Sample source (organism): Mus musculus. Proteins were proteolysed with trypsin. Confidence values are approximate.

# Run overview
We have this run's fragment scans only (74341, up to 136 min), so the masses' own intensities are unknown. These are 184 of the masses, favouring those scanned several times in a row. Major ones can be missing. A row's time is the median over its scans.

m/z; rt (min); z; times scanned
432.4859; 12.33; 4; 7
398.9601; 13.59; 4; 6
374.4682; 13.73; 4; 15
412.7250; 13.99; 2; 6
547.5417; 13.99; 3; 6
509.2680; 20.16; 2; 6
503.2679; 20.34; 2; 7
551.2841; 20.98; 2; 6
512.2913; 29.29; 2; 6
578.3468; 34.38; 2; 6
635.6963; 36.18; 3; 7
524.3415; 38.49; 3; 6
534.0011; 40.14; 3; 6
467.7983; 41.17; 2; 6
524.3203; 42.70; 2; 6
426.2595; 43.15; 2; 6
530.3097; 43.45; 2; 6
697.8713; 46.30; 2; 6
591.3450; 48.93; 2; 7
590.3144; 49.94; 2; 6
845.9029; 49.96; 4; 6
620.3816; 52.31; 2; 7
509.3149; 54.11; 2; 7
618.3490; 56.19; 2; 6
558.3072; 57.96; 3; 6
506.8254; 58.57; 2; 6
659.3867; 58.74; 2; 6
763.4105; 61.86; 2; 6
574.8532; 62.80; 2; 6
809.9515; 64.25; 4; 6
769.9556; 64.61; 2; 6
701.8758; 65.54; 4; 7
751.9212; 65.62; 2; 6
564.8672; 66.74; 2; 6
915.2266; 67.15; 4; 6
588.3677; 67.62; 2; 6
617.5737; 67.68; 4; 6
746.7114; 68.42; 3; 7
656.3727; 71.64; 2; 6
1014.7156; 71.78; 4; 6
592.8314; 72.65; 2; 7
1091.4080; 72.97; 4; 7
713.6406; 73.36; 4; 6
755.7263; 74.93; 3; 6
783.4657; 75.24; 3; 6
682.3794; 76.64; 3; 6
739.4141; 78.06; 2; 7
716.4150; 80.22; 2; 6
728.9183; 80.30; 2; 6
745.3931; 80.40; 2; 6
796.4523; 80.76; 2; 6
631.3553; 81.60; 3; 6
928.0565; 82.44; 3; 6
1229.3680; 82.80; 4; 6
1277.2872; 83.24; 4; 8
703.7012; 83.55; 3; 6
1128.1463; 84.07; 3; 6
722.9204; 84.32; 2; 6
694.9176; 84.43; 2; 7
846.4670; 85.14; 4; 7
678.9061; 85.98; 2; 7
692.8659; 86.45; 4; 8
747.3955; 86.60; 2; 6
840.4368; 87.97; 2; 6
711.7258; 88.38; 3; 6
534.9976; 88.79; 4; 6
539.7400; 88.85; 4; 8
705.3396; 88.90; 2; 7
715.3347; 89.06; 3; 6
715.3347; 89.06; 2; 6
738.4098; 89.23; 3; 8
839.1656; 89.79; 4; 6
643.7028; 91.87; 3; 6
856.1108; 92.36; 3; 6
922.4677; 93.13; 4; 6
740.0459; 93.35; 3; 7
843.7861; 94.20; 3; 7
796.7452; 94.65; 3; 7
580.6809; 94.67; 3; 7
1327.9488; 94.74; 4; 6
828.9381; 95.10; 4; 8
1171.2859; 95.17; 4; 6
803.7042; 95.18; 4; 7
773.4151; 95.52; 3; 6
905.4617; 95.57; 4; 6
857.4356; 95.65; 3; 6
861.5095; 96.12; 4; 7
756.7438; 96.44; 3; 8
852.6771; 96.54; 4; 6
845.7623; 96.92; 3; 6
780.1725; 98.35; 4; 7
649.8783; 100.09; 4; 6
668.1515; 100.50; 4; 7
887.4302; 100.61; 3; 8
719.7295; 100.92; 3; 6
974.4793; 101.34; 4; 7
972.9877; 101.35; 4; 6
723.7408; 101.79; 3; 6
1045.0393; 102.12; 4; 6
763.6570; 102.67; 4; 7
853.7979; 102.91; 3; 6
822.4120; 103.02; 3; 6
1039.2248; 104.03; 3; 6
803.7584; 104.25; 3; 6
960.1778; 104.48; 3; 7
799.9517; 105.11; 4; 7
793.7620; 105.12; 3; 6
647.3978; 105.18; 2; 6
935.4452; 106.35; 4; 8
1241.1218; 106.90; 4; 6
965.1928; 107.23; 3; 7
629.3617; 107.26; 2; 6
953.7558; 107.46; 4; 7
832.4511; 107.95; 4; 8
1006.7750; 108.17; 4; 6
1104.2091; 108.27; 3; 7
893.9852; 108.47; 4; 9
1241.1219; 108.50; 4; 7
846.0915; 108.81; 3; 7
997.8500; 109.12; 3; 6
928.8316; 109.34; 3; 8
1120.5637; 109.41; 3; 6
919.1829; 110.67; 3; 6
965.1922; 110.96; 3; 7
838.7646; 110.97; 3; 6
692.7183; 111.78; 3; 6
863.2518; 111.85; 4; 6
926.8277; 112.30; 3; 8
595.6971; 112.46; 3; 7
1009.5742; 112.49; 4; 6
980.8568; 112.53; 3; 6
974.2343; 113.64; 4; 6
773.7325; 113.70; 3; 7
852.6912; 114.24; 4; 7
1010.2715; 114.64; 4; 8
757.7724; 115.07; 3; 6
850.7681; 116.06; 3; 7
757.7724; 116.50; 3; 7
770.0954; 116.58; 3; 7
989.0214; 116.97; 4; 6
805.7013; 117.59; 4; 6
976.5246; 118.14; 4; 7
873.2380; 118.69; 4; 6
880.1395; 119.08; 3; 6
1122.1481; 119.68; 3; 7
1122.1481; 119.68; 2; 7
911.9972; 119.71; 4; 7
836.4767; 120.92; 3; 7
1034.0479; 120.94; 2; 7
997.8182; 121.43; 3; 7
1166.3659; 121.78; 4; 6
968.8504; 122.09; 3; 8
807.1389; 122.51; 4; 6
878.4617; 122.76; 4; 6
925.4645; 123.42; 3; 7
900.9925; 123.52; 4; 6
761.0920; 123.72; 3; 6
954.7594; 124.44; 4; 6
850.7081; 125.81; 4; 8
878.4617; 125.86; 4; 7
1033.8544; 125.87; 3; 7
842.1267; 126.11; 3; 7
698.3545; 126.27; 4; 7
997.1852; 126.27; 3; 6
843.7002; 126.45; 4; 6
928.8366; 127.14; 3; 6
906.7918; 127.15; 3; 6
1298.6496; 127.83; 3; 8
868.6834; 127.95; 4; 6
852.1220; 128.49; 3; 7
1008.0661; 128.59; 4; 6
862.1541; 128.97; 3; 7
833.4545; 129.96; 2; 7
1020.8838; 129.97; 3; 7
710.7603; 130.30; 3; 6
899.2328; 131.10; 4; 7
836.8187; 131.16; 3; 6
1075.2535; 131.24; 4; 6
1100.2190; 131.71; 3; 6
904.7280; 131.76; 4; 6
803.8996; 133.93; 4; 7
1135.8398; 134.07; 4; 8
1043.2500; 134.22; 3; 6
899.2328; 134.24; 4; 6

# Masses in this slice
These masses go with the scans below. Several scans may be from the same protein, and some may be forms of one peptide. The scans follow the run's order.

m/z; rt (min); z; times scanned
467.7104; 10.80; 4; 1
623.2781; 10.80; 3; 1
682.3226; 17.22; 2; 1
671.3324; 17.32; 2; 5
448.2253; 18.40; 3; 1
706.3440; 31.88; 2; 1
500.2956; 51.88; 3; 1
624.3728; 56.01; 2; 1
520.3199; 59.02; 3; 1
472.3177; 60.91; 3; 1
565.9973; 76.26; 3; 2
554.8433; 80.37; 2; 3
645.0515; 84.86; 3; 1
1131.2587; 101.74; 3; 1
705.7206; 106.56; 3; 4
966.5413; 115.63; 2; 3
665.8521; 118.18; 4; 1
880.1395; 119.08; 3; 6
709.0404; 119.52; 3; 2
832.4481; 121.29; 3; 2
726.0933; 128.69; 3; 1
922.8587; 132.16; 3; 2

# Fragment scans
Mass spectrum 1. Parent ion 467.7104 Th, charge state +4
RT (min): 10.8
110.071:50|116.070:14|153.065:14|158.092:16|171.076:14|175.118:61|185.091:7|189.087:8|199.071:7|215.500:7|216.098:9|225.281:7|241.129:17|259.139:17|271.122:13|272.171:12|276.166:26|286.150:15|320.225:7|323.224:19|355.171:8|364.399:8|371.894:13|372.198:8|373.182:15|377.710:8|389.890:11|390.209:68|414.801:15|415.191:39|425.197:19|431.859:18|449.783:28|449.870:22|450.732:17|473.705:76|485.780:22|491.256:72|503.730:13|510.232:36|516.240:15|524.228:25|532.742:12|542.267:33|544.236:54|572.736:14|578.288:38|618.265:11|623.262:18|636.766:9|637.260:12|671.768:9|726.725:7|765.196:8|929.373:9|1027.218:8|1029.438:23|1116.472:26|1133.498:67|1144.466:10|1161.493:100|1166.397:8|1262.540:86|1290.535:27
Annotated peaks: {"175.118": "y1 +R", "276.166": "y2 +T", "390.209": "y3 +N", "491.256": "y4 +T", "578.288": "y5 +S", "286.150": "b2 +RE", "415.191": "b3 +E", "544.236": "b4 +E", "473.705": "b7(2+) +MRD", "524.228": "b8(2+) +T", "1161.493": "b9 +N", "1290.535": "b10 +E", "158.092": "y1-NH3", "259.139": "y2-NH3", "372.198": "y3-H2O", "373.182": "y3-NH3", "929.373": "b7-NH3", "1029.438": "b8-H2O", "1144.466": "b9-NH3", "572.736": "b9-NH3(2+)", "636.766": "b10-H2O(2+)", "637.260": "b10-NH3(2+)", "516.240": "a4", "1133.498": "a9", "1262.540": "a10", "171.076": "int. ST-H2O", "189.087": "int. ST", "216.098": "int. TN"}
Possible sequences: {"REEEMRDTNESTNTR": "confident"}
Protein: Transmembrane emp24 domain-containing protein 10 (Tmed10, Q9D1D4)

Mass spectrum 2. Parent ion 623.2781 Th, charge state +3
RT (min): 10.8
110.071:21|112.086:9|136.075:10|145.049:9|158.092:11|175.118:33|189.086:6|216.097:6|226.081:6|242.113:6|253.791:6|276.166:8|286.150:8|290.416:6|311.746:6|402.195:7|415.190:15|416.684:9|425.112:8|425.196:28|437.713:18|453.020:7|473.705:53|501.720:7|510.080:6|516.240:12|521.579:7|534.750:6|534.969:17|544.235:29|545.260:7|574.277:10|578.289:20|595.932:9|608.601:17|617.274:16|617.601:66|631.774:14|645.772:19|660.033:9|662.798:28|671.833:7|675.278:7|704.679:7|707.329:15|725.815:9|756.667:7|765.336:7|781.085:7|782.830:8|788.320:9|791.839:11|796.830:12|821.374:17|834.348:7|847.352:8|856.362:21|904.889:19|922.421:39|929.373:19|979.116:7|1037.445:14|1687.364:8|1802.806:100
The same neutral mass as scan 1, at another charge and at about the same time. Shared peaks include scan 1's b2, b3, b4, b7(2+), y1, y2 and y5.
Annotated peaks: {"175.118": "y1 +R", "276.166": "y2 +T", "578.289": "y5 +STN", "707.329": "y6 +E", "821.374": "y7 +N", "922.421": "y8 +T", "1037.445": "y9 +D", "662.798": "y11(2+) +MR", "791.839": "y13(2+) +EE", "856.362": "y14(2+) +E", "286.150": "b2 +RE", "415.190": "b3 +E", "544.235": "b4 +E", "675.278": "b5 +M", "473.705": "b7(2+) +RD", "645.772": "b10(2+) +TNE", "796.830": "b13(2+) +STN", "847.352": "b14(2+) +T", "158.092": "y1-NH3", "782.830": "y13-H2O(2+)", "929.373": "b7-NH3", "788.320": "b13-NH3(2+)", "516.240": "a4", "617.274": "p-H2O(3+)", "617.601": "p-NH3(3+)", "189.086": "int. ST", "216.097": "int. TN", "112.086": "imm R-NH3"}
Possible sequences: {"REEEMRDTNESTNTR": "confident"}
Protein: Transmembrane emp24 domain-containing protein 10 (Tmed10, Q9D1D4)

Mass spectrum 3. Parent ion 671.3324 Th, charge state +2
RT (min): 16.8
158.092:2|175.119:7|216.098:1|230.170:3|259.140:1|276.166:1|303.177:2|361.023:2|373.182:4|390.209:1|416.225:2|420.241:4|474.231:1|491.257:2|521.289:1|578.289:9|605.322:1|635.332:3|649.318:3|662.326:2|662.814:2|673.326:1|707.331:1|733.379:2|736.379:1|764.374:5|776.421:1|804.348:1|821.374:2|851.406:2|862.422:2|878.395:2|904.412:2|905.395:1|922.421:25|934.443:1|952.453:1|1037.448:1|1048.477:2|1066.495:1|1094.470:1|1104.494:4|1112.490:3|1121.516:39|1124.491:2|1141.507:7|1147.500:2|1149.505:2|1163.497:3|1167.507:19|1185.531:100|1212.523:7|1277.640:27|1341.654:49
Relative to scan 2, this peptide measures about 526.16 Da lighter. Recurring here: scan 2's y1, y2, y5, y6, y7 and y8.
Annotated peaks: {"175.119": "y1 +R", "276.166": "y2 +T", "390.209": "y3 +N", "491.257": "y4 +T", "578.289": "y5 +S", "707.331": "y6 +E", "821.374": "y7 +N", "922.421": "y8 +T", "420.241": "b1 +(tmtpro)-D", "521.289": "b2 +T", "635.332": "b3 +N", "764.374": "b4 +E", "851.406": "b5 +S", "952.453": "b6 +T", "1066.495": "b7 +N", "158.092": "y1-NH3", "259.140": "y2-NH3", "373.182": "y3-NH3", "474.231": "y4-NH3", "804.348": "y7-NH3", "904.412": "y8-H2O", "905.395": "y8-NH3", "934.443": "b6-H2O", "1048.477": "b7-H2O", "736.379": "a4", "662.326": "p-H2O(2+)", "662.814": "p-NH3(2+)", "1341.654": "p"}
Possible sequences: {"(tmtpro)-DTNESTNTR": "confident"}
Protein: Transmembrane emp24 domain-containing protein 10 (Tmed10, Q9D1D4)

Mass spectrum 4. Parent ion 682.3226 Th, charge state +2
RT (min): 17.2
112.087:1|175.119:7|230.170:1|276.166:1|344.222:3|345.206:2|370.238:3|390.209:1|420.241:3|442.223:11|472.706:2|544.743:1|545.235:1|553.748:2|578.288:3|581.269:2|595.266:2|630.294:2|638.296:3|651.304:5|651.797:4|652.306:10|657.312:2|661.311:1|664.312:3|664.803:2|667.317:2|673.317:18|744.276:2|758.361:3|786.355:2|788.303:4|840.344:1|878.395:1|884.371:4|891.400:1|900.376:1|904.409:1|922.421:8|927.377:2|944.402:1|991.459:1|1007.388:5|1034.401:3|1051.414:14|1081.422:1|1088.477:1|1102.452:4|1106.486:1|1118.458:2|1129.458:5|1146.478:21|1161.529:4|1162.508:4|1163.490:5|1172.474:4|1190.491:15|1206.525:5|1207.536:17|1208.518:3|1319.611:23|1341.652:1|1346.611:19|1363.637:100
Annotated peaks: {"175.119": "y1 +R", "276.166": "y2 +T", "390.209": "y3 +N", "578.288": "y5 +ST", "922.421": "y8 +TNE", "442.223": "b1 +(tmtpro)-D(na)", "657.312": "b3 +TN", "786.355": "b4 +E", "1088.477": "b7 +STN", "904.409": "y8-H2O", "758.361": "a4", "673.317": "p-H2O(2+)", "1363.637": "p", "112.087": "imm R-NH3"}
Possible sequences: {"(tmtpro)-DTNESTNTR, carrying a sodium ion in place of a proton (+21.982 Da) at an undetermined site": "tentative"}
Protein: Transmembrane emp24 domain-containing protein 10 (Tmed10, Q9D1D4), if the peptide is right

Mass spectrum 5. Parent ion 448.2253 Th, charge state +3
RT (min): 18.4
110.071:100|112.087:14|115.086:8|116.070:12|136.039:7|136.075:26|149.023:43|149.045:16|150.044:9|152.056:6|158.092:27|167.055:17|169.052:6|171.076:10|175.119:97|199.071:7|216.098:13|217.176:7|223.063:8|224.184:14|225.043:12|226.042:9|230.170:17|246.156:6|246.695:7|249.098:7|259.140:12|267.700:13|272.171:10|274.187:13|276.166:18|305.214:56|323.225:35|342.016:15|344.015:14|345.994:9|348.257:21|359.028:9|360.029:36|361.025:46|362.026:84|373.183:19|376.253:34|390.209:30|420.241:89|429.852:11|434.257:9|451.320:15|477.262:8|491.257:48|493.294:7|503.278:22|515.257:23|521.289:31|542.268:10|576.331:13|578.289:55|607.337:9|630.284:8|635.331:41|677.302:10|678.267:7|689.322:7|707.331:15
Annotated peaks: {"175.119": "y1 +R", "276.166": "y2 +T", "390.209": "y3 +N", "491.257": "y4 +T", "578.289": "y5 +S", "707.331": "y6 +E", "420.241": "b1 +(tmtpro)-D", "521.289": "b2 +T", "635.331": "b3 +N", "158.092": "y1-NH3", "259.140": "y2-NH3", "373.183": "y3-NH3", "689.322": "y6-H2O", "503.278": "b2-H2O", "493.294": "a2", "607.337": "a3", "112.087": "imm R-NH3", "305.214": "cleaved tag"}
Possible sequences: {"(tmtpro)-DTNESTNTR picked at isotope +1": "confident"}
Protein: Transmembrane emp24 domain-containing protein 10 (Tmed10, Q9D1D4)

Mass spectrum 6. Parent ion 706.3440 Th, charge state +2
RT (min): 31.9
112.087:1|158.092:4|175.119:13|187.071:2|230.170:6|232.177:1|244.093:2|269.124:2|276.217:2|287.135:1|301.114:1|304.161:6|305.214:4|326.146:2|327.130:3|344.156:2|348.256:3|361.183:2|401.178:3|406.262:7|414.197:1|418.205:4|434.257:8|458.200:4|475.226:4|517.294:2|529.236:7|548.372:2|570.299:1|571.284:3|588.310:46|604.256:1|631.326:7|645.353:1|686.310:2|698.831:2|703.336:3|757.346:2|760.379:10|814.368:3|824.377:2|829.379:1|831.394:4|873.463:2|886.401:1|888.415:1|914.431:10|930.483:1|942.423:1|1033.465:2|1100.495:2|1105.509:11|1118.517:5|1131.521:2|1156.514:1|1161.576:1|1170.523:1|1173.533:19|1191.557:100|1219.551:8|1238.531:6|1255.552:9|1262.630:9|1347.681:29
Annotated peaks: {"175.119": "y1 +R", "304.161": "y2 +E", "361.183": "y3 +G", "418.205": "y4 +G", "475.226": "y5 +G", "588.310": "y6 +L", "703.336": "y7 +D", "831.394": "y8 +Q", "434.257": "b1 +(tmtpro)-E", "824.377": "b4 +M(ox)QD", "158.092": "y1-NH3", "287.135": "y2-NH3", "344.156": "y3-NH3", "401.178": "y4-NH3", "458.200": "y5-NH3", "570.299": "y6-H2O", "571.284": "y6-NH3", "686.310": "y7-NH3", "814.368": "y8-NH3", "914.431": "y9-CH4SO", "517.294": "b2-CH4SO", "645.353": "b3-CH4SO", "760.379": "b4-CH4SO", "873.463": "b5-CH4SO", "930.483": "b6-CH4SO", "1219.551": "b9-H2O", "406.262": "a1", "244.093": "int. GGE", "301.114": "int. GGGE", "414.197": "int. QDLG", "112.087": "imm R-NH3", "305.214": "cleaved tag"}
Possible sequences: {"(tmtpro)-EM(ox)QDLGGGER": "confident"}
Protein: Desmoglein-1 (DSG1, Q02413, Homo sapiens) (or a close relative), a common contaminant

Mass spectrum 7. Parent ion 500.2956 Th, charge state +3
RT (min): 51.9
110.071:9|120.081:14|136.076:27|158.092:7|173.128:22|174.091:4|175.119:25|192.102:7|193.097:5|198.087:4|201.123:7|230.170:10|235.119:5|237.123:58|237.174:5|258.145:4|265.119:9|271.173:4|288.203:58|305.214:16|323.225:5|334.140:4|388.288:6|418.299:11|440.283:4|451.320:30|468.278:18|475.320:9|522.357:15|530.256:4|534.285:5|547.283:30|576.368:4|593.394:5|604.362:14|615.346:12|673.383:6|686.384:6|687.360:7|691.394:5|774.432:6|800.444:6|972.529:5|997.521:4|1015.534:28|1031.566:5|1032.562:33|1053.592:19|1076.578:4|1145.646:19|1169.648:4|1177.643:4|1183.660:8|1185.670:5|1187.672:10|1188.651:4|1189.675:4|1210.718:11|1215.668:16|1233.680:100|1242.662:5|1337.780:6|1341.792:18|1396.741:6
Annotated peaks: {"451.320": "y1 +K(tmtpro)", "522.357": "y2 +A", "593.394": "y3 +A", "418.299": "b1 +(tmtpro)-L", "475.320": "b2 +G", "604.362": "b3 +E", "691.394": "b4 +S", "673.383": "b4-H2O", "774.432": "b5-H2O", "576.368": "a3", "305.214": "cleaved tag"}
Possible sequences: {"(tmtpro)-LGESTNAAK(tmtpro)": "fairly confident"}
Protein: Sideroflexin-1 (Sfxn1, Q99JR1)

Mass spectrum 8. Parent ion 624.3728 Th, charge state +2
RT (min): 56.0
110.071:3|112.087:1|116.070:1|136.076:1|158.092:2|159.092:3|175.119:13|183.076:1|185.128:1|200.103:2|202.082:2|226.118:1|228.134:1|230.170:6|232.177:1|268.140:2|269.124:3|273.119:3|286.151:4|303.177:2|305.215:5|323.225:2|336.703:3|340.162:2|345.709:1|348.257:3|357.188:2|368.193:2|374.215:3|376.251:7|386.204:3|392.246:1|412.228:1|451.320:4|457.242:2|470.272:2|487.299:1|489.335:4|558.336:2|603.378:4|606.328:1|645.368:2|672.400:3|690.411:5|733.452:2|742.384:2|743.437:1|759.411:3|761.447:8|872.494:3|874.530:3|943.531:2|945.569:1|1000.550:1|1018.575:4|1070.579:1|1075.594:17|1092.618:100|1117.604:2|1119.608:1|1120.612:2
Annotated peaks: {"175.119": "y1 +R", "303.177": "y2 +Q", "374.215": "y3 +A", "487.299": "y4 +L", "558.336": "y5 +A", "645.368": "y6 +S", "759.411": "y7 +N", "872.494": "y8 +I", "376.251": "b1 +(tmtpro)-A", "489.335": "b2 +I", "603.378": "b3 +N", "690.411": "b4 +S", "761.447": "b5 +A", "874.530": "b6 +L", "945.569": "b7 +A", "158.092": "y1-NH3", "286.151": "y2-NH3", "357.188": "y3-NH3", "470.272": "y4-NH3", "742.384": "y7-NH3", "672.400": "b4-H2O", "743.437": "b5-H2O", "348.257": "a1", "733.452": "a5", "273.119": "int. NSA", "386.204": "int. INSA", "112.087": "imm R-NH3", "305.215": "cleaved tag"}
Possible sequences: {"(tmtpro)-AINSALAQR": "confident"}
Protein: Transcription initiation factor IIA subunit 2 (Gtf2a2, Q80ZM7)

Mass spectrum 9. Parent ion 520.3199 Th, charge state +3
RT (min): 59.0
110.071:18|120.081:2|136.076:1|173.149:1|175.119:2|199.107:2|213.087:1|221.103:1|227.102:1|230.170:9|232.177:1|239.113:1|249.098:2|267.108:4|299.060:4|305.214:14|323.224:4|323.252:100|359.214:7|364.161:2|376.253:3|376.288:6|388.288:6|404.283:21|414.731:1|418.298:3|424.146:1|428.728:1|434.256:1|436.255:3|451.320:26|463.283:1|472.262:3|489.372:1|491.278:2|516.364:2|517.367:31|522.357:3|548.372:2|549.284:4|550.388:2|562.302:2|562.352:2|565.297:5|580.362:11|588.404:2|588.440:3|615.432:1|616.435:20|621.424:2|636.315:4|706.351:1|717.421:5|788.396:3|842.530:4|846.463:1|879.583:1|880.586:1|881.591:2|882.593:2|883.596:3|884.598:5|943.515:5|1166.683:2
Annotated peaks: {"451.320": "y1 +K(tmtpro)", "580.362": "y2 +E", "717.421": "y3 +H", "359.214": "y3(2+)", "846.463": "y4 +E", "943.515": "y5 +P", "472.262": "y5(2+)", "404.283": "b1 +(tmtpro)-V", "517.367": "b2 +L", "616.435": "b3 +V", "842.530": "b5 +PE", "562.352": "y2-H2O", "414.731": "y4-H2O(2+)", "376.288": "a1", "489.372": "a2", "588.440": "a3", "199.107": "int. PE-CO", "227.102": "int. PE", "239.113": "int. EH-CO", "249.098": "int. EH-H2O", "267.108": "int. EH", "364.161": "int. PEH", "110.071": "imm H", "305.214": "cleaved tag"}
Possible sequences: {"(tmtpro)-VLVPEHEK(tmtpro)": "confident"}
Protein: Prolyl endopeptidase (Prep, Q9QUR6)

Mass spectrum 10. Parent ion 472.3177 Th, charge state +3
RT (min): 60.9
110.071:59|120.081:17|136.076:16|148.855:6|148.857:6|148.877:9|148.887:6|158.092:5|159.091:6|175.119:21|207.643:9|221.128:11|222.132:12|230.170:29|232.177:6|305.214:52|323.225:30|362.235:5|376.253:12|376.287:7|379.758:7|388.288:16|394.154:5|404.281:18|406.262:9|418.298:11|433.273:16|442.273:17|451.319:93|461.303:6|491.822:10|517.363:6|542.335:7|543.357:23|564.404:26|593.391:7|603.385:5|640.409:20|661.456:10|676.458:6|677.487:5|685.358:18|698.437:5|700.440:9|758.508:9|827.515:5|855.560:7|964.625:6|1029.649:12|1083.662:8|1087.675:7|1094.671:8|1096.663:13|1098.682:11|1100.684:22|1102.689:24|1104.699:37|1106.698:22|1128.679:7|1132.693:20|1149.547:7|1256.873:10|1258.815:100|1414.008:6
Annotated peaks: {"451.319": "y1 +K(tmtpro)", "564.404": "y2 +L", "661.456": "y3 +P", "758.508": "y4 +P", "379.758": "y4(2+)", "855.560": "y5 +P", "404.281": "b1 +(tmtpro)-V", "964.625": "b6", "543.357": "b2-NH3", "640.409": "b3-NH3", "376.287": "a1", "305.214": "cleaved tag"}
Possible sequences: {"(tmtpro)-VRPPPLK(tmtpro)": "confident"}
Protein: Protein capicua homolog (Cic, Q924A2)

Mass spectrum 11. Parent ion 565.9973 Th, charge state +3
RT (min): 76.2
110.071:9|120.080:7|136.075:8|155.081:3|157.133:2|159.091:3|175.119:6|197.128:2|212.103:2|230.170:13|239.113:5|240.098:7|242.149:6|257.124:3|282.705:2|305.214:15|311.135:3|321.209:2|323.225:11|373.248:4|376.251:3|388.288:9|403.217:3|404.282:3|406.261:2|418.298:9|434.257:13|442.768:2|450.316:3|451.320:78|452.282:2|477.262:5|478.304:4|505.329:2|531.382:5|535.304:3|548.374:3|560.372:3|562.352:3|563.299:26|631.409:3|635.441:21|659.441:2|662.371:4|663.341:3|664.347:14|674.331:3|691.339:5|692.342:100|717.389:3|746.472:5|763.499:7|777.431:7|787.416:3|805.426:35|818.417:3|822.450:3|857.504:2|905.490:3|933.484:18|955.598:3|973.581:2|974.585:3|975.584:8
Annotated peaks: {"451.320": "y1 +K(tmtpro)", "282.705": "y2(2+) +L", "635.441": "y3 +A", "763.499": "y4 +Q", "434.257": "b1 +(tmtpro)-E", "563.299": "b2 +E", "692.342": "b3 +E", "805.426": "b4 +L", "933.484": "b5 +Q", "746.472": "y4-NH3", "674.331": "b3-H2O", "787.416": "b4-H2O", "406.261": "a1", "535.304": "a2", "664.347": "a3", "777.431": "a4", "905.490": "a5", "242.149": "int. LQ", "257.124": "int. QQ", "305.214": "cleaved tag"}
Possible sequences: {"(tmtpro)-EEELQQALK(tmtpro)": "confident"}
Protein: CDK-activating kinase assembly factor MAT1 (Mnat1, P51949)

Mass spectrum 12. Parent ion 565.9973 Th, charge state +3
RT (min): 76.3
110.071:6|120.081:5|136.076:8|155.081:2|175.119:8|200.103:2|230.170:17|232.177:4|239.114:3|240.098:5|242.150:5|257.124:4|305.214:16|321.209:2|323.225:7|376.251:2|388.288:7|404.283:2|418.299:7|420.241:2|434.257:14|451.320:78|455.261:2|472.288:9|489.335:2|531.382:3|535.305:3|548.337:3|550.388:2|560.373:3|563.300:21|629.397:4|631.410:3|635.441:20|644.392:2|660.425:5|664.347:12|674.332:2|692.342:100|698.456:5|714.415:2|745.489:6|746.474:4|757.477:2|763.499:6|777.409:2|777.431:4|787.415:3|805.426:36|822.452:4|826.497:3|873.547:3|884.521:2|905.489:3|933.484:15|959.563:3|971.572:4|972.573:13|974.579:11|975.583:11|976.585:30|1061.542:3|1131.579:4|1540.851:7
Same precursor as scan 11 and at about the same time. Recurring here: scan 11's b1, b2, b3, b4, b5, y1, y3 and y4.
Annotated peaks: {"451.320": "y1 +K(tmtpro)", "635.441": "y3 +AL", "763.499": "y4 +Q", "434.257": "b1 +(tmtpro)-E", "563.300": "b2 +E", "692.342": "b3 +E", "805.426": "b4 +L", "933.484": "b5 +Q", "1061.542": "b6 +Q", "745.489": "y4-H2O", "746.474": "y4-NH3", "674.332": "b3-H2O", "787.415": "b4-H2O", "535.305": "a2", "664.347": "a3", "777.431": "a4", "905.489": "a5", "200.103": "int. QA", "242.150": "int. LQ", "257.124": "int. QQ", "305.214": "cleaved tag"}
Possible sequences: {"(tmtpro)-EEELQQALK(tmtpro)": "confident"}
Protein: CDK-activating kinase assembly factor MAT1 (Mnat1, P51949)

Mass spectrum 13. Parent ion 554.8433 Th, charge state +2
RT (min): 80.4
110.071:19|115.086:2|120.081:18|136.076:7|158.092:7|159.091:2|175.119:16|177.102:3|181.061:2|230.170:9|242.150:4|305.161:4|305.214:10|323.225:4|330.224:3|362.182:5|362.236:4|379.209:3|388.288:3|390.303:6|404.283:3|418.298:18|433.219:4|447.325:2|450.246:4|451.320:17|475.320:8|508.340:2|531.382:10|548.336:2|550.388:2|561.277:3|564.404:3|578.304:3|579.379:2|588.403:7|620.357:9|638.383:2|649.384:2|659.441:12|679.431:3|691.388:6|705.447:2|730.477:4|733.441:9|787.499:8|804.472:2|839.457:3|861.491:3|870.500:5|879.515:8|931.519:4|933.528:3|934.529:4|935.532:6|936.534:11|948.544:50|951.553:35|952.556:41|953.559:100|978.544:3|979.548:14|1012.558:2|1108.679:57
Annotated peaks: {"175.119": "y1 +R", "379.209": "y3 +GF", "450.246": "y4 +A", "578.304": "y5 +Q", "691.388": "y6 +L", "418.298": "b1 +(tmtpro)-L", "531.382": "b2 +L", "659.441": "b3 +Q", "730.477": "b4 +A", "787.499": "b5 +G", "158.092": "y1-NH3", "305.161": "y2-NH3", "362.182": "y3-NH3", "433.219": "y4-NH3", "561.277": "y5-NH3", "390.303": "a1", "1108.679": "p", "120.081": "imm F", "305.214": "cleaved tag"}
Possible sequences: {"(tmtpro)-LLQAGFR": "confident"}
Protein: Aspartyl aminopeptidase (Dnpep, Q9Z2W0)
Likely also present: (tmtpro)-VSELHLEVK(tmtpro)/3 at m/z 554.67, with y1 451.320, y2 550.388, b3 620.357, y3 679.431, b4 733.441, b5 870.500

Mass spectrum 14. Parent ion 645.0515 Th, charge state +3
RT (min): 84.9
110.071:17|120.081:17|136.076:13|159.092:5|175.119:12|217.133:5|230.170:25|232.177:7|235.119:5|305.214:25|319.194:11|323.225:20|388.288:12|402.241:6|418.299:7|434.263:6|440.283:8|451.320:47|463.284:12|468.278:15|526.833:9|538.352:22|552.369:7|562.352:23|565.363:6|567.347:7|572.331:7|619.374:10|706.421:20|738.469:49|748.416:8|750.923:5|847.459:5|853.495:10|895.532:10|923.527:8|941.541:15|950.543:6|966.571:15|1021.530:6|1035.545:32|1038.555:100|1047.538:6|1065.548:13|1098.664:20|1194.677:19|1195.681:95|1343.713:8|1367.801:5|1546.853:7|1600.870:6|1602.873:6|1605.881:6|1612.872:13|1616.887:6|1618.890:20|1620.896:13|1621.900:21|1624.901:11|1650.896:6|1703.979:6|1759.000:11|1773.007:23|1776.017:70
Annotated peaks: {"451.320": "y1 +K(tmtpro)", "538.352": "y2 +S", "738.469": "y4 +SI", "853.495": "y5 +N(deam)", "966.571": "y6 +L", "468.278": "b1 +(tmtpro)-Y", "567.347": "b2 +V", "1195.681": "b7", "706.421": "b3-NH3", "402.241": "b4-NH3(2+)", "950.543": "b5-NH3", "440.283": "a1", "120.081": "imm F", "136.076": "imm Y", "305.214": "cleaved tag"}
Possible sequences: {"(tmtpro)-YVRPFLN(deam)SISK(tmtpro)": "confident"}
Protein: 26S proteasome non-ATPase regulatory subunit 11 (Psmd11, Q8BG32)

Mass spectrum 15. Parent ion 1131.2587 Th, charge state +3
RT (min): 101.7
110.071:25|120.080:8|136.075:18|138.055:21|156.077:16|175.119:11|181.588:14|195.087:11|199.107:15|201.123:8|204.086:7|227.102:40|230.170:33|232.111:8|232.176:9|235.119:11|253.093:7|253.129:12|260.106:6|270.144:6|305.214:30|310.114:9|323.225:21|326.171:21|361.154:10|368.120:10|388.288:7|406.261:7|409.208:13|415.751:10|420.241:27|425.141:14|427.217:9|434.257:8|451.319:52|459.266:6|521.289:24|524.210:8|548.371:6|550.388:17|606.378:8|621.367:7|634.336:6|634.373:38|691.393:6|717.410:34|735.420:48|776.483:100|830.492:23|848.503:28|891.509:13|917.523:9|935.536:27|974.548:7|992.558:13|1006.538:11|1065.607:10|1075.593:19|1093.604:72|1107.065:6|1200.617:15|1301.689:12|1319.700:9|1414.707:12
Annotated peaks: no ion series assigned
Possible sequences: none found

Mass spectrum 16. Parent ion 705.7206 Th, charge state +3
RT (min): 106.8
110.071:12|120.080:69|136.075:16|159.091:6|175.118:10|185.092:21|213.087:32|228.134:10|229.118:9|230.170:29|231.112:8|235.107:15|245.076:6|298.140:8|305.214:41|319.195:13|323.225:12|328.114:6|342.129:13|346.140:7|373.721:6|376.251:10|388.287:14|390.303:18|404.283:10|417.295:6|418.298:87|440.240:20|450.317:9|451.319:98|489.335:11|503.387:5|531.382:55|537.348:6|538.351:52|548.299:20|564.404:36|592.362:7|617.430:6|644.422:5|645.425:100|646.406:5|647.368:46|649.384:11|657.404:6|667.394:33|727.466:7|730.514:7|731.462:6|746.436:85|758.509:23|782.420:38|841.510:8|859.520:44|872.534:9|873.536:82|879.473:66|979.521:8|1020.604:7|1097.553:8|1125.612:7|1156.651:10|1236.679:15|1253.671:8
Annotated peaks: {"451.319": "y1 +K(tmtpro)", "538.351": "y2 +S", "667.394": "y3 +E", "782.420": "y4 +D", "879.473": "y5 +P", "440.240": "y5(2+)", "418.298": "b1 +(tmtpro)-L", "531.382": "b2 +I", "645.425": "b3 +N", "758.509": "b4 +I", "873.536": "b5 +D", "1020.604": "b6 +F", "1236.679": "b8 +TD", "649.384": "y3-H2O", "390.303": "a1", "503.387": "a2", "617.430": "a3", "730.514": "a4", "185.092": "int. DP-CO", "213.087": "int. DP", "228.134": "int. IN", "229.118": "int. ID", "245.076": "int. DE", "328.114": "int. DPD", "342.129": "int. PDE", "120.080": "imm F", "305.214": "cleaved tag"}
Possible sequences: {"(tmtpro)-LINIDFTDPDESK(tmtpro)": "confident"}
Protein: Prolyl endopeptidase (Prep, Q9QUR6)

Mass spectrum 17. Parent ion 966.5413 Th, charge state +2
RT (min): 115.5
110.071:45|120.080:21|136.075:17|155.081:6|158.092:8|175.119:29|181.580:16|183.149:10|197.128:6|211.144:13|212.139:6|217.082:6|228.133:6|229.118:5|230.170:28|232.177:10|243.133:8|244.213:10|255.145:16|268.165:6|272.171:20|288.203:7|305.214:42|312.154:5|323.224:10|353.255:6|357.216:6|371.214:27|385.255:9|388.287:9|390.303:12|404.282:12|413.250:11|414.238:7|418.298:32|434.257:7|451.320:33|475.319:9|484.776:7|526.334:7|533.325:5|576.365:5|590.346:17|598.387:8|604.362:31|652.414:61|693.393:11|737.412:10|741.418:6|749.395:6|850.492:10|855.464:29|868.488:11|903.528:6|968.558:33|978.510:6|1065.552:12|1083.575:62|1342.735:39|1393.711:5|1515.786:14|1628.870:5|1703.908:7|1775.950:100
Annotated peaks: {"175.119": "y1 +R", "272.171": "y2 +P", "385.255": "y3 +I", "652.414": "y6 +GPL", "868.488": "y8 +SE", "1342.735": "y12", "418.298": "b1 +(tmtpro)-I", "475.319": "b2 +G", "590.346": "b3 +D", "737.412": "b4 +F", "850.492": "b5 +I", "158.092": "y1-NH3", "255.145": "y2-NH3", "1065.552": "y10-NH3", "390.303": "a1", "268.165": "int. GPL", "120.080": "imm F", "305.214": "cleaved tag"}
Possible sequences: {"(tmtpro)-IGDFIDVSEGPLIPR": "confident"}
Protein: Large ribosomal subunit protein mL39 (Mrpl39, Q9JKF7)

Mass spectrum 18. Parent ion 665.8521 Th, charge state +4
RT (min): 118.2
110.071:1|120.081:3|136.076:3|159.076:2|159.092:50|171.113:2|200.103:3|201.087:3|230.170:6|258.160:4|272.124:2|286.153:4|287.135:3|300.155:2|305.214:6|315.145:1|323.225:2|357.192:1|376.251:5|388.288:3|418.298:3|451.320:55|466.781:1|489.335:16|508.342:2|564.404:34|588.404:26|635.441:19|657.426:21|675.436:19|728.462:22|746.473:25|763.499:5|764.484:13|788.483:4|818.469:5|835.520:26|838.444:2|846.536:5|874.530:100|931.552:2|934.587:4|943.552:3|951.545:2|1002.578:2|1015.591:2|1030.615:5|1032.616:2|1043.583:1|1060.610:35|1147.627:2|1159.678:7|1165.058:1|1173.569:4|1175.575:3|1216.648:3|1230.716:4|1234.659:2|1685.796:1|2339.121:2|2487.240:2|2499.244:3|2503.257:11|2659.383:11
Annotated peaks: {"451.320": "y1 +K(tmtpro)", "818.469": "b4", "931.552": "b5 +L", "1147.627": "b7 +SE", "1234.659": "b8 +S", "1216.648": "b8-H2O", "120.081": "imm F", "136.076": "imm Y", "305.214": "cleaved tag"}
Possible sequences: {"(tmtpro)-RLEDLSESIVNDFAYMK(tmtpro) plus a sodium ion in place of a proton (+21.982 Da), site not determined": "tentative"}
Protein: Transmembrane emp24 domain-containing protein 10 (Tmed10, Q9D1D4), if the peptide is right

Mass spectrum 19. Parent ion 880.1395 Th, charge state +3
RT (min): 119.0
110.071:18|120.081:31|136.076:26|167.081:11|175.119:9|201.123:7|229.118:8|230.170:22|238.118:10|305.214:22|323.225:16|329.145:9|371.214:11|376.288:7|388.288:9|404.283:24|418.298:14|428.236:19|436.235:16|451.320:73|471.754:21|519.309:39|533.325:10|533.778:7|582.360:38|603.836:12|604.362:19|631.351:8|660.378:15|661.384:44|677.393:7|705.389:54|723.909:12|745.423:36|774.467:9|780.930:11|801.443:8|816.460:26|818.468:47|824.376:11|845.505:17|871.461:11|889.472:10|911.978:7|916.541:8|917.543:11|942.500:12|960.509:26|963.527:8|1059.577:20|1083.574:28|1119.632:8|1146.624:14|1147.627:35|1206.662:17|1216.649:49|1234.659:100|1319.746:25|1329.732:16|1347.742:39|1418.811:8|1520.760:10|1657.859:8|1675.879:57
Annotated peaks: {"451.320": "y1 +K(tmtpro)", "582.360": "y2 +M", "745.423": "y3 +Y", "816.460": "y4 +A", "963.527": "y5 +F", "818.468": "b4", "1147.627": "b7 +LSE", "1234.659": "b8 +S", "1347.742": "b9 +I", "723.909": "b10(2+) +V", "780.930": "b11(2+) +N", "1675.879": "b12 +D", "911.978": "b13(2+) +F", "801.443": "b4-NH3", "1216.649": "b8-H2O", "1329.732": "b9-H2O", "1657.859": "b12-H2O", "1119.632": "a7", "1206.662": "a8", "1319.746": "a9", "201.123": "int. LS", "229.118": "int. DL", "329.145": "int. VND", "120.081": "imm F", "136.076": "imm Y", "305.214": "cleaved tag"}
Possible sequences: {"(tmtpro)-RLEDLSESIVNDFAYMK(tmtpro)": "confident"}
Protein: Transmembrane emp24 domain-containing protein 10 (Tmed10, Q9D1D4)

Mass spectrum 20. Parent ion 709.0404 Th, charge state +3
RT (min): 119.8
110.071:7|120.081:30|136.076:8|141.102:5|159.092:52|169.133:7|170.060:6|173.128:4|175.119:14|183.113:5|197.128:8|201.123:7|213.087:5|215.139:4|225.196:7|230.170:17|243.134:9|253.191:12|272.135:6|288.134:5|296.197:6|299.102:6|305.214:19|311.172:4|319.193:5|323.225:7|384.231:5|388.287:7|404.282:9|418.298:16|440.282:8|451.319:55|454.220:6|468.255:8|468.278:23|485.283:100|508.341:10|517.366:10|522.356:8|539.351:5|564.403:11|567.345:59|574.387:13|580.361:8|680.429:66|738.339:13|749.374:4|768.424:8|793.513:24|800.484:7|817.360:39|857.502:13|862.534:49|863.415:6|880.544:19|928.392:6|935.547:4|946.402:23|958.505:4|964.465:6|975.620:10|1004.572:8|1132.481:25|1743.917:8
Annotated peaks: {"175.119": "y1 +R", "485.283": "y4 +PVN", "817.360": "y7 +GC(cam)D", "946.402": "y8 +E", "1132.481": "y9 +W", "468.278": "b1 +(tmtpro)-Y", "567.345": "b2 +V", "680.429": "b3 +L", "793.513": "b4 +L", "880.544": "b5 +S", "272.135": "y2-NH3", "468.255": "y4-NH3", "928.392": "y8-H2O", "862.534": "b5-H2O", "975.620": "b6-H2O", "440.282": "a1", "539.351": "a2", "169.133": "int. PV-CO", "173.128": "int. LS-CO", "183.113": "int. LS-H2O", "197.128": "int. PV", "201.123": "int. LS", "213.087": "int. DP", "311.172": "int. PVN", "136.076": "imm Y", "159.092": "imm W", "305.214": "cleaved tag"}
Possible sequences: {"(tmtpro)-YVLLSIWEGC(cam)DPVNR": "confident"}
Protein: Prolyl endopeptidase (Prep, Q9QUR6)

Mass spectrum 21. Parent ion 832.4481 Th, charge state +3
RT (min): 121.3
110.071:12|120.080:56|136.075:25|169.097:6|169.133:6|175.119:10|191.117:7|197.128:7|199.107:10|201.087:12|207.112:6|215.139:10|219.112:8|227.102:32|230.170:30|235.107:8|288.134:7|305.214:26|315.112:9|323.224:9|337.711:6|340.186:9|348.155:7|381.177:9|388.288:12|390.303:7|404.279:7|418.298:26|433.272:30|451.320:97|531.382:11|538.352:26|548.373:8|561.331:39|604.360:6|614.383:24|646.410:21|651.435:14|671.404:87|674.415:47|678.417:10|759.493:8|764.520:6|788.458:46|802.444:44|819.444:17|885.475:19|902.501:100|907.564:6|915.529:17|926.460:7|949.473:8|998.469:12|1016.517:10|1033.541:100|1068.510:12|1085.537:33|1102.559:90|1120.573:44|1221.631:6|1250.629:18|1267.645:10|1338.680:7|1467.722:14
Annotated peaks: {"451.320": "y1 +K(tmtpro)", "614.383": "y2 +Y", "671.404": "y3 +G", "802.444": "y4 +M", "915.529": "y5 +I", "433.272": "b1 +(tmtpro)-Q", "561.331": "b2 +Q", "674.415": "b3 +L", "788.458": "b4 +N", "902.501": "b5 +N", "1033.541": "b6 +M", "1120.573": "b7 +S", "1267.645": "b8 +F", "1338.680": "b9 +A", "1467.722": "b10 +E", "885.475": "b5-NH3", "1016.517": "b6-NH3", "1102.559": "b7-H2O", "191.117": "int. FA-CO", "201.087": "int. AE", "207.112": "int. SF-CO", "219.112": "int. FA", "235.107": "int. SF", "348.155": "int. FAE", "120.080": "imm F", "136.075": "imm Y", "305.214": "cleaved tag"}
Possible sequences: {"(tmtpro)-QQLNNMSFAEIIMGYK(tmtpro)": "confident"}
Protein: Signal transducer and activator of transcription 3 (Stat3, P42227)

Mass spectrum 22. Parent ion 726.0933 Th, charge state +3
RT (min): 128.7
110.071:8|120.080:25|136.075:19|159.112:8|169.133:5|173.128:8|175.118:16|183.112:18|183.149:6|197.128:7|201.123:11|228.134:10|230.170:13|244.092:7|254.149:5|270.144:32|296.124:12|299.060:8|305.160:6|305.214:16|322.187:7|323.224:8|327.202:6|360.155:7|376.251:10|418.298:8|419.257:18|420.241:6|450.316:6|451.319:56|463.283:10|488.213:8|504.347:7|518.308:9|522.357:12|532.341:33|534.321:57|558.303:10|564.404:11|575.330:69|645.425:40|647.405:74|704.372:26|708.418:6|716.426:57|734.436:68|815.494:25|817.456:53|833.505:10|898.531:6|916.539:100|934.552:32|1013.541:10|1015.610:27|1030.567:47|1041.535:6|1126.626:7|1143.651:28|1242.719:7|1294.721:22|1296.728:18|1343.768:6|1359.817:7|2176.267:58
Annotated peaks: {"175.118": "y1 +R", "322.187": "y2 +F", "518.308": "y4 +PV", "575.330": "y5 +G", "704.372": "y6 +E", "817.456": "y7 +I", "1030.567": "y9 +NV", "1143.651": "y10 +L", "1242.719": "y11 +V", "1343.768": "y12 +T", "376.251": "b1 +(tmtpro)-A", "463.283": "b2 +S", "534.321": "b3 +A", "647.405": "b4 +I", "734.436": "b5 +S", "833.505": "b6 +V", "934.552": "b7 +T", "1359.817": "b11", "305.160": "y2-NH3", "558.303": "y5-NH3", "1013.541": "y9-NH3", "1126.626": "y10-NH3", "716.426": "b5-H2O", "815.494": "b6-H2O", "1015.610": "b8-H2O", "2176.267": "p", "169.133": "int. PV-CO", "173.128": "int. IS-CO", "183.112": "int. IS-H2O", "197.128": "int. PV", "201.123": "int. IS", "228.134": "int. LN", "254.149": "int. GPV", "327.202": "int. VLN", "120.080": "imm F", "305.214": "cleaved tag"}
Possible sequences: {"(tmtpro)-ASAISVTVLNVIEGPVFR": "confident"}
Protein: Desmoglein-1 (DSG1, Q02413, Homo sapiens), a common contaminant

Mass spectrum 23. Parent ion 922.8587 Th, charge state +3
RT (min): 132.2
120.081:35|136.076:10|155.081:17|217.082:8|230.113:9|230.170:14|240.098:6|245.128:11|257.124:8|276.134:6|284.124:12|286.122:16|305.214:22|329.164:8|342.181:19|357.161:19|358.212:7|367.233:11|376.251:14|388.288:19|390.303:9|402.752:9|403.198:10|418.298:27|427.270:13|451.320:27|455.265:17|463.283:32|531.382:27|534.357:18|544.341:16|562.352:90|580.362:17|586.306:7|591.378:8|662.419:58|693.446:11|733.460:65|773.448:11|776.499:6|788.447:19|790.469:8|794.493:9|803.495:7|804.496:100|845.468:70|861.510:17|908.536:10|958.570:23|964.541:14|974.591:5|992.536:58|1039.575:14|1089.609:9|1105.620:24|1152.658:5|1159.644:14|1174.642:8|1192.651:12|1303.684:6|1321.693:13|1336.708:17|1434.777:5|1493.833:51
Annotated peaks: {"451.320": "y1 +K(tmtpro)", "580.362": "y2 +E", "693.446": "y3 +L", "794.493": "y4 +T", "908.536": "y5 +N", "1039.575": "y6 +M", "1152.658": "y7 +I", "1493.833": "y10 +PPF", "418.298": "b1 +(tmtpro)-I", "531.382": "b2 +L", "662.419": "b3 +M", "733.460": "b4 +A", "804.496": "b5 +A", "958.570": "b7 +PG", "1089.609": "b8 +M", "562.352": "y2-H2O", "390.303": "a1", "776.499": "a5", "155.081": "int. PG", "245.128": "int. PF", "286.122": "int. PGM", "342.181": "int. PPF", "357.161": "int. APGM", "358.212": "int. PFI", "455.265": "int. IPPF", "586.306": "int. PPFIM", "120.081": "imm F", "305.214": "cleaved tag"}
Possible sequences: {"(tmtpro)-ILMAAPGMAIPPFIMNTLEK(tmtpro)": "confident"}
Protein: Sideroflexin-1 (Sfxn1, Q99JR1)

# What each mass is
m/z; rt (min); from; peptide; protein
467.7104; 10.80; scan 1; REEEMRDTNESTNTR; Tmed10
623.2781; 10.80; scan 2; REEEMRDTNESTNTR; Tmed10
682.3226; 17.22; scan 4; (tmtpro)-DTNESTNTR with a sodium ion in place of a proton (+21.982 Da) (unlocalised) (only a guess); Tmed10, if the peptide is right
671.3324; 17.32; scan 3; (tmtpro)-DTNESTNTR; Tmed10
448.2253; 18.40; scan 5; (tmtpro)-DTNESTNTR picked at isotope +1; Tmed10
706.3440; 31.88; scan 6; (tmtpro)-EM(ox)QDLGGGER; DSG1 of Homo sapiens (or a close relative), a contaminant
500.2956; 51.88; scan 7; (tmtpro)-LGESTNAAK(tmtpro); Sfxn1
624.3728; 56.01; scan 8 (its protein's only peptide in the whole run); (tmtpro)-AINSALAQR; Gtf2a2 (rests on one peptide)
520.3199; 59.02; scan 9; (tmtpro)-VLVPEHEK(tmtpro); Prep
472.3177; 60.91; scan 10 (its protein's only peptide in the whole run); (tmtpro)-VRPPPLK(tmtpro); Cic (rests on one peptide)
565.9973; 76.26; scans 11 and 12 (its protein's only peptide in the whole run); (tmtpro)-EEELQQALK(tmtpro); Mnat1 (rests on one peptide)
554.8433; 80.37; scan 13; (tmtpro)-LLQAGFR; Dnpep
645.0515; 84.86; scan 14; (tmtpro)-YVRPFLN(deam)SISK(tmtpro); Psmd11
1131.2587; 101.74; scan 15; unknown; -
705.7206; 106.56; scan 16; (tmtpro)-LINIDFTDPDESK(tmtpro); Prep
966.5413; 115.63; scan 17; (tmtpro)-IGDFIDVSEGPLIPR; Mrpl39
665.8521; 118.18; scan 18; (tmtpro)-RLEDLSESIVNDFAYMK(tmtpro) and a sodium ion in place of a proton (+21.982 Da), position not fixed by the fragments (only a guess); Tmed10, if the peptide is right
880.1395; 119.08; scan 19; (tmtpro)-RLEDLSESIVNDFAYMK(tmtpro); Tmed10
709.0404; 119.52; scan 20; (tmtpro)-YVLLSIWEGC(cam)DPVNR; Prep
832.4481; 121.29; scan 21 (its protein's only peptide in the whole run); (tmtpro)-QQLNNMSFAEIIMGYK(tmtpro); Stat3 (rests on one peptide)
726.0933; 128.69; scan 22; (tmtpro)-ASAISVTVLNVIEGPVFR; DSG1 of Homo sapiens, a contaminant
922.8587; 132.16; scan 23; (tmtpro)-ILMAAPGMAIPPFIMNTLEK(tmtpro); Sfxn1

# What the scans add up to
- Scans 1, 2, 3, 5 and 19: 3 peptides of Transmembrane emp24 domain-containing protein 10 (Tmed10, Q9D1D4). These scans cover residues 153-169 and 171-185 of its 219 residues. Scans 4 and 18 may belong here too.
- Scans 6 and 22: 2 peptides of Desmoglein-1 (DSG1, Q02413, Homo sapiens), a common contaminant. These scans cover residues 369-386 and 641-650 of its 1049 residues. 1 of the peptides could also come from a close relative.
- Scans 7 and 23: 2 peptides of Sideroflexin-1 (Sfxn1, Q99JR1). These scans cover residues 215-223 and 234-253 of its 322 residues.
- Scans 9, 16 and 20: 3 peptides of Prolyl endopeptidase (Prep, Q9QUR6). These scans cover residues 246-260, 313-325 and 328-335 of its 710 residues.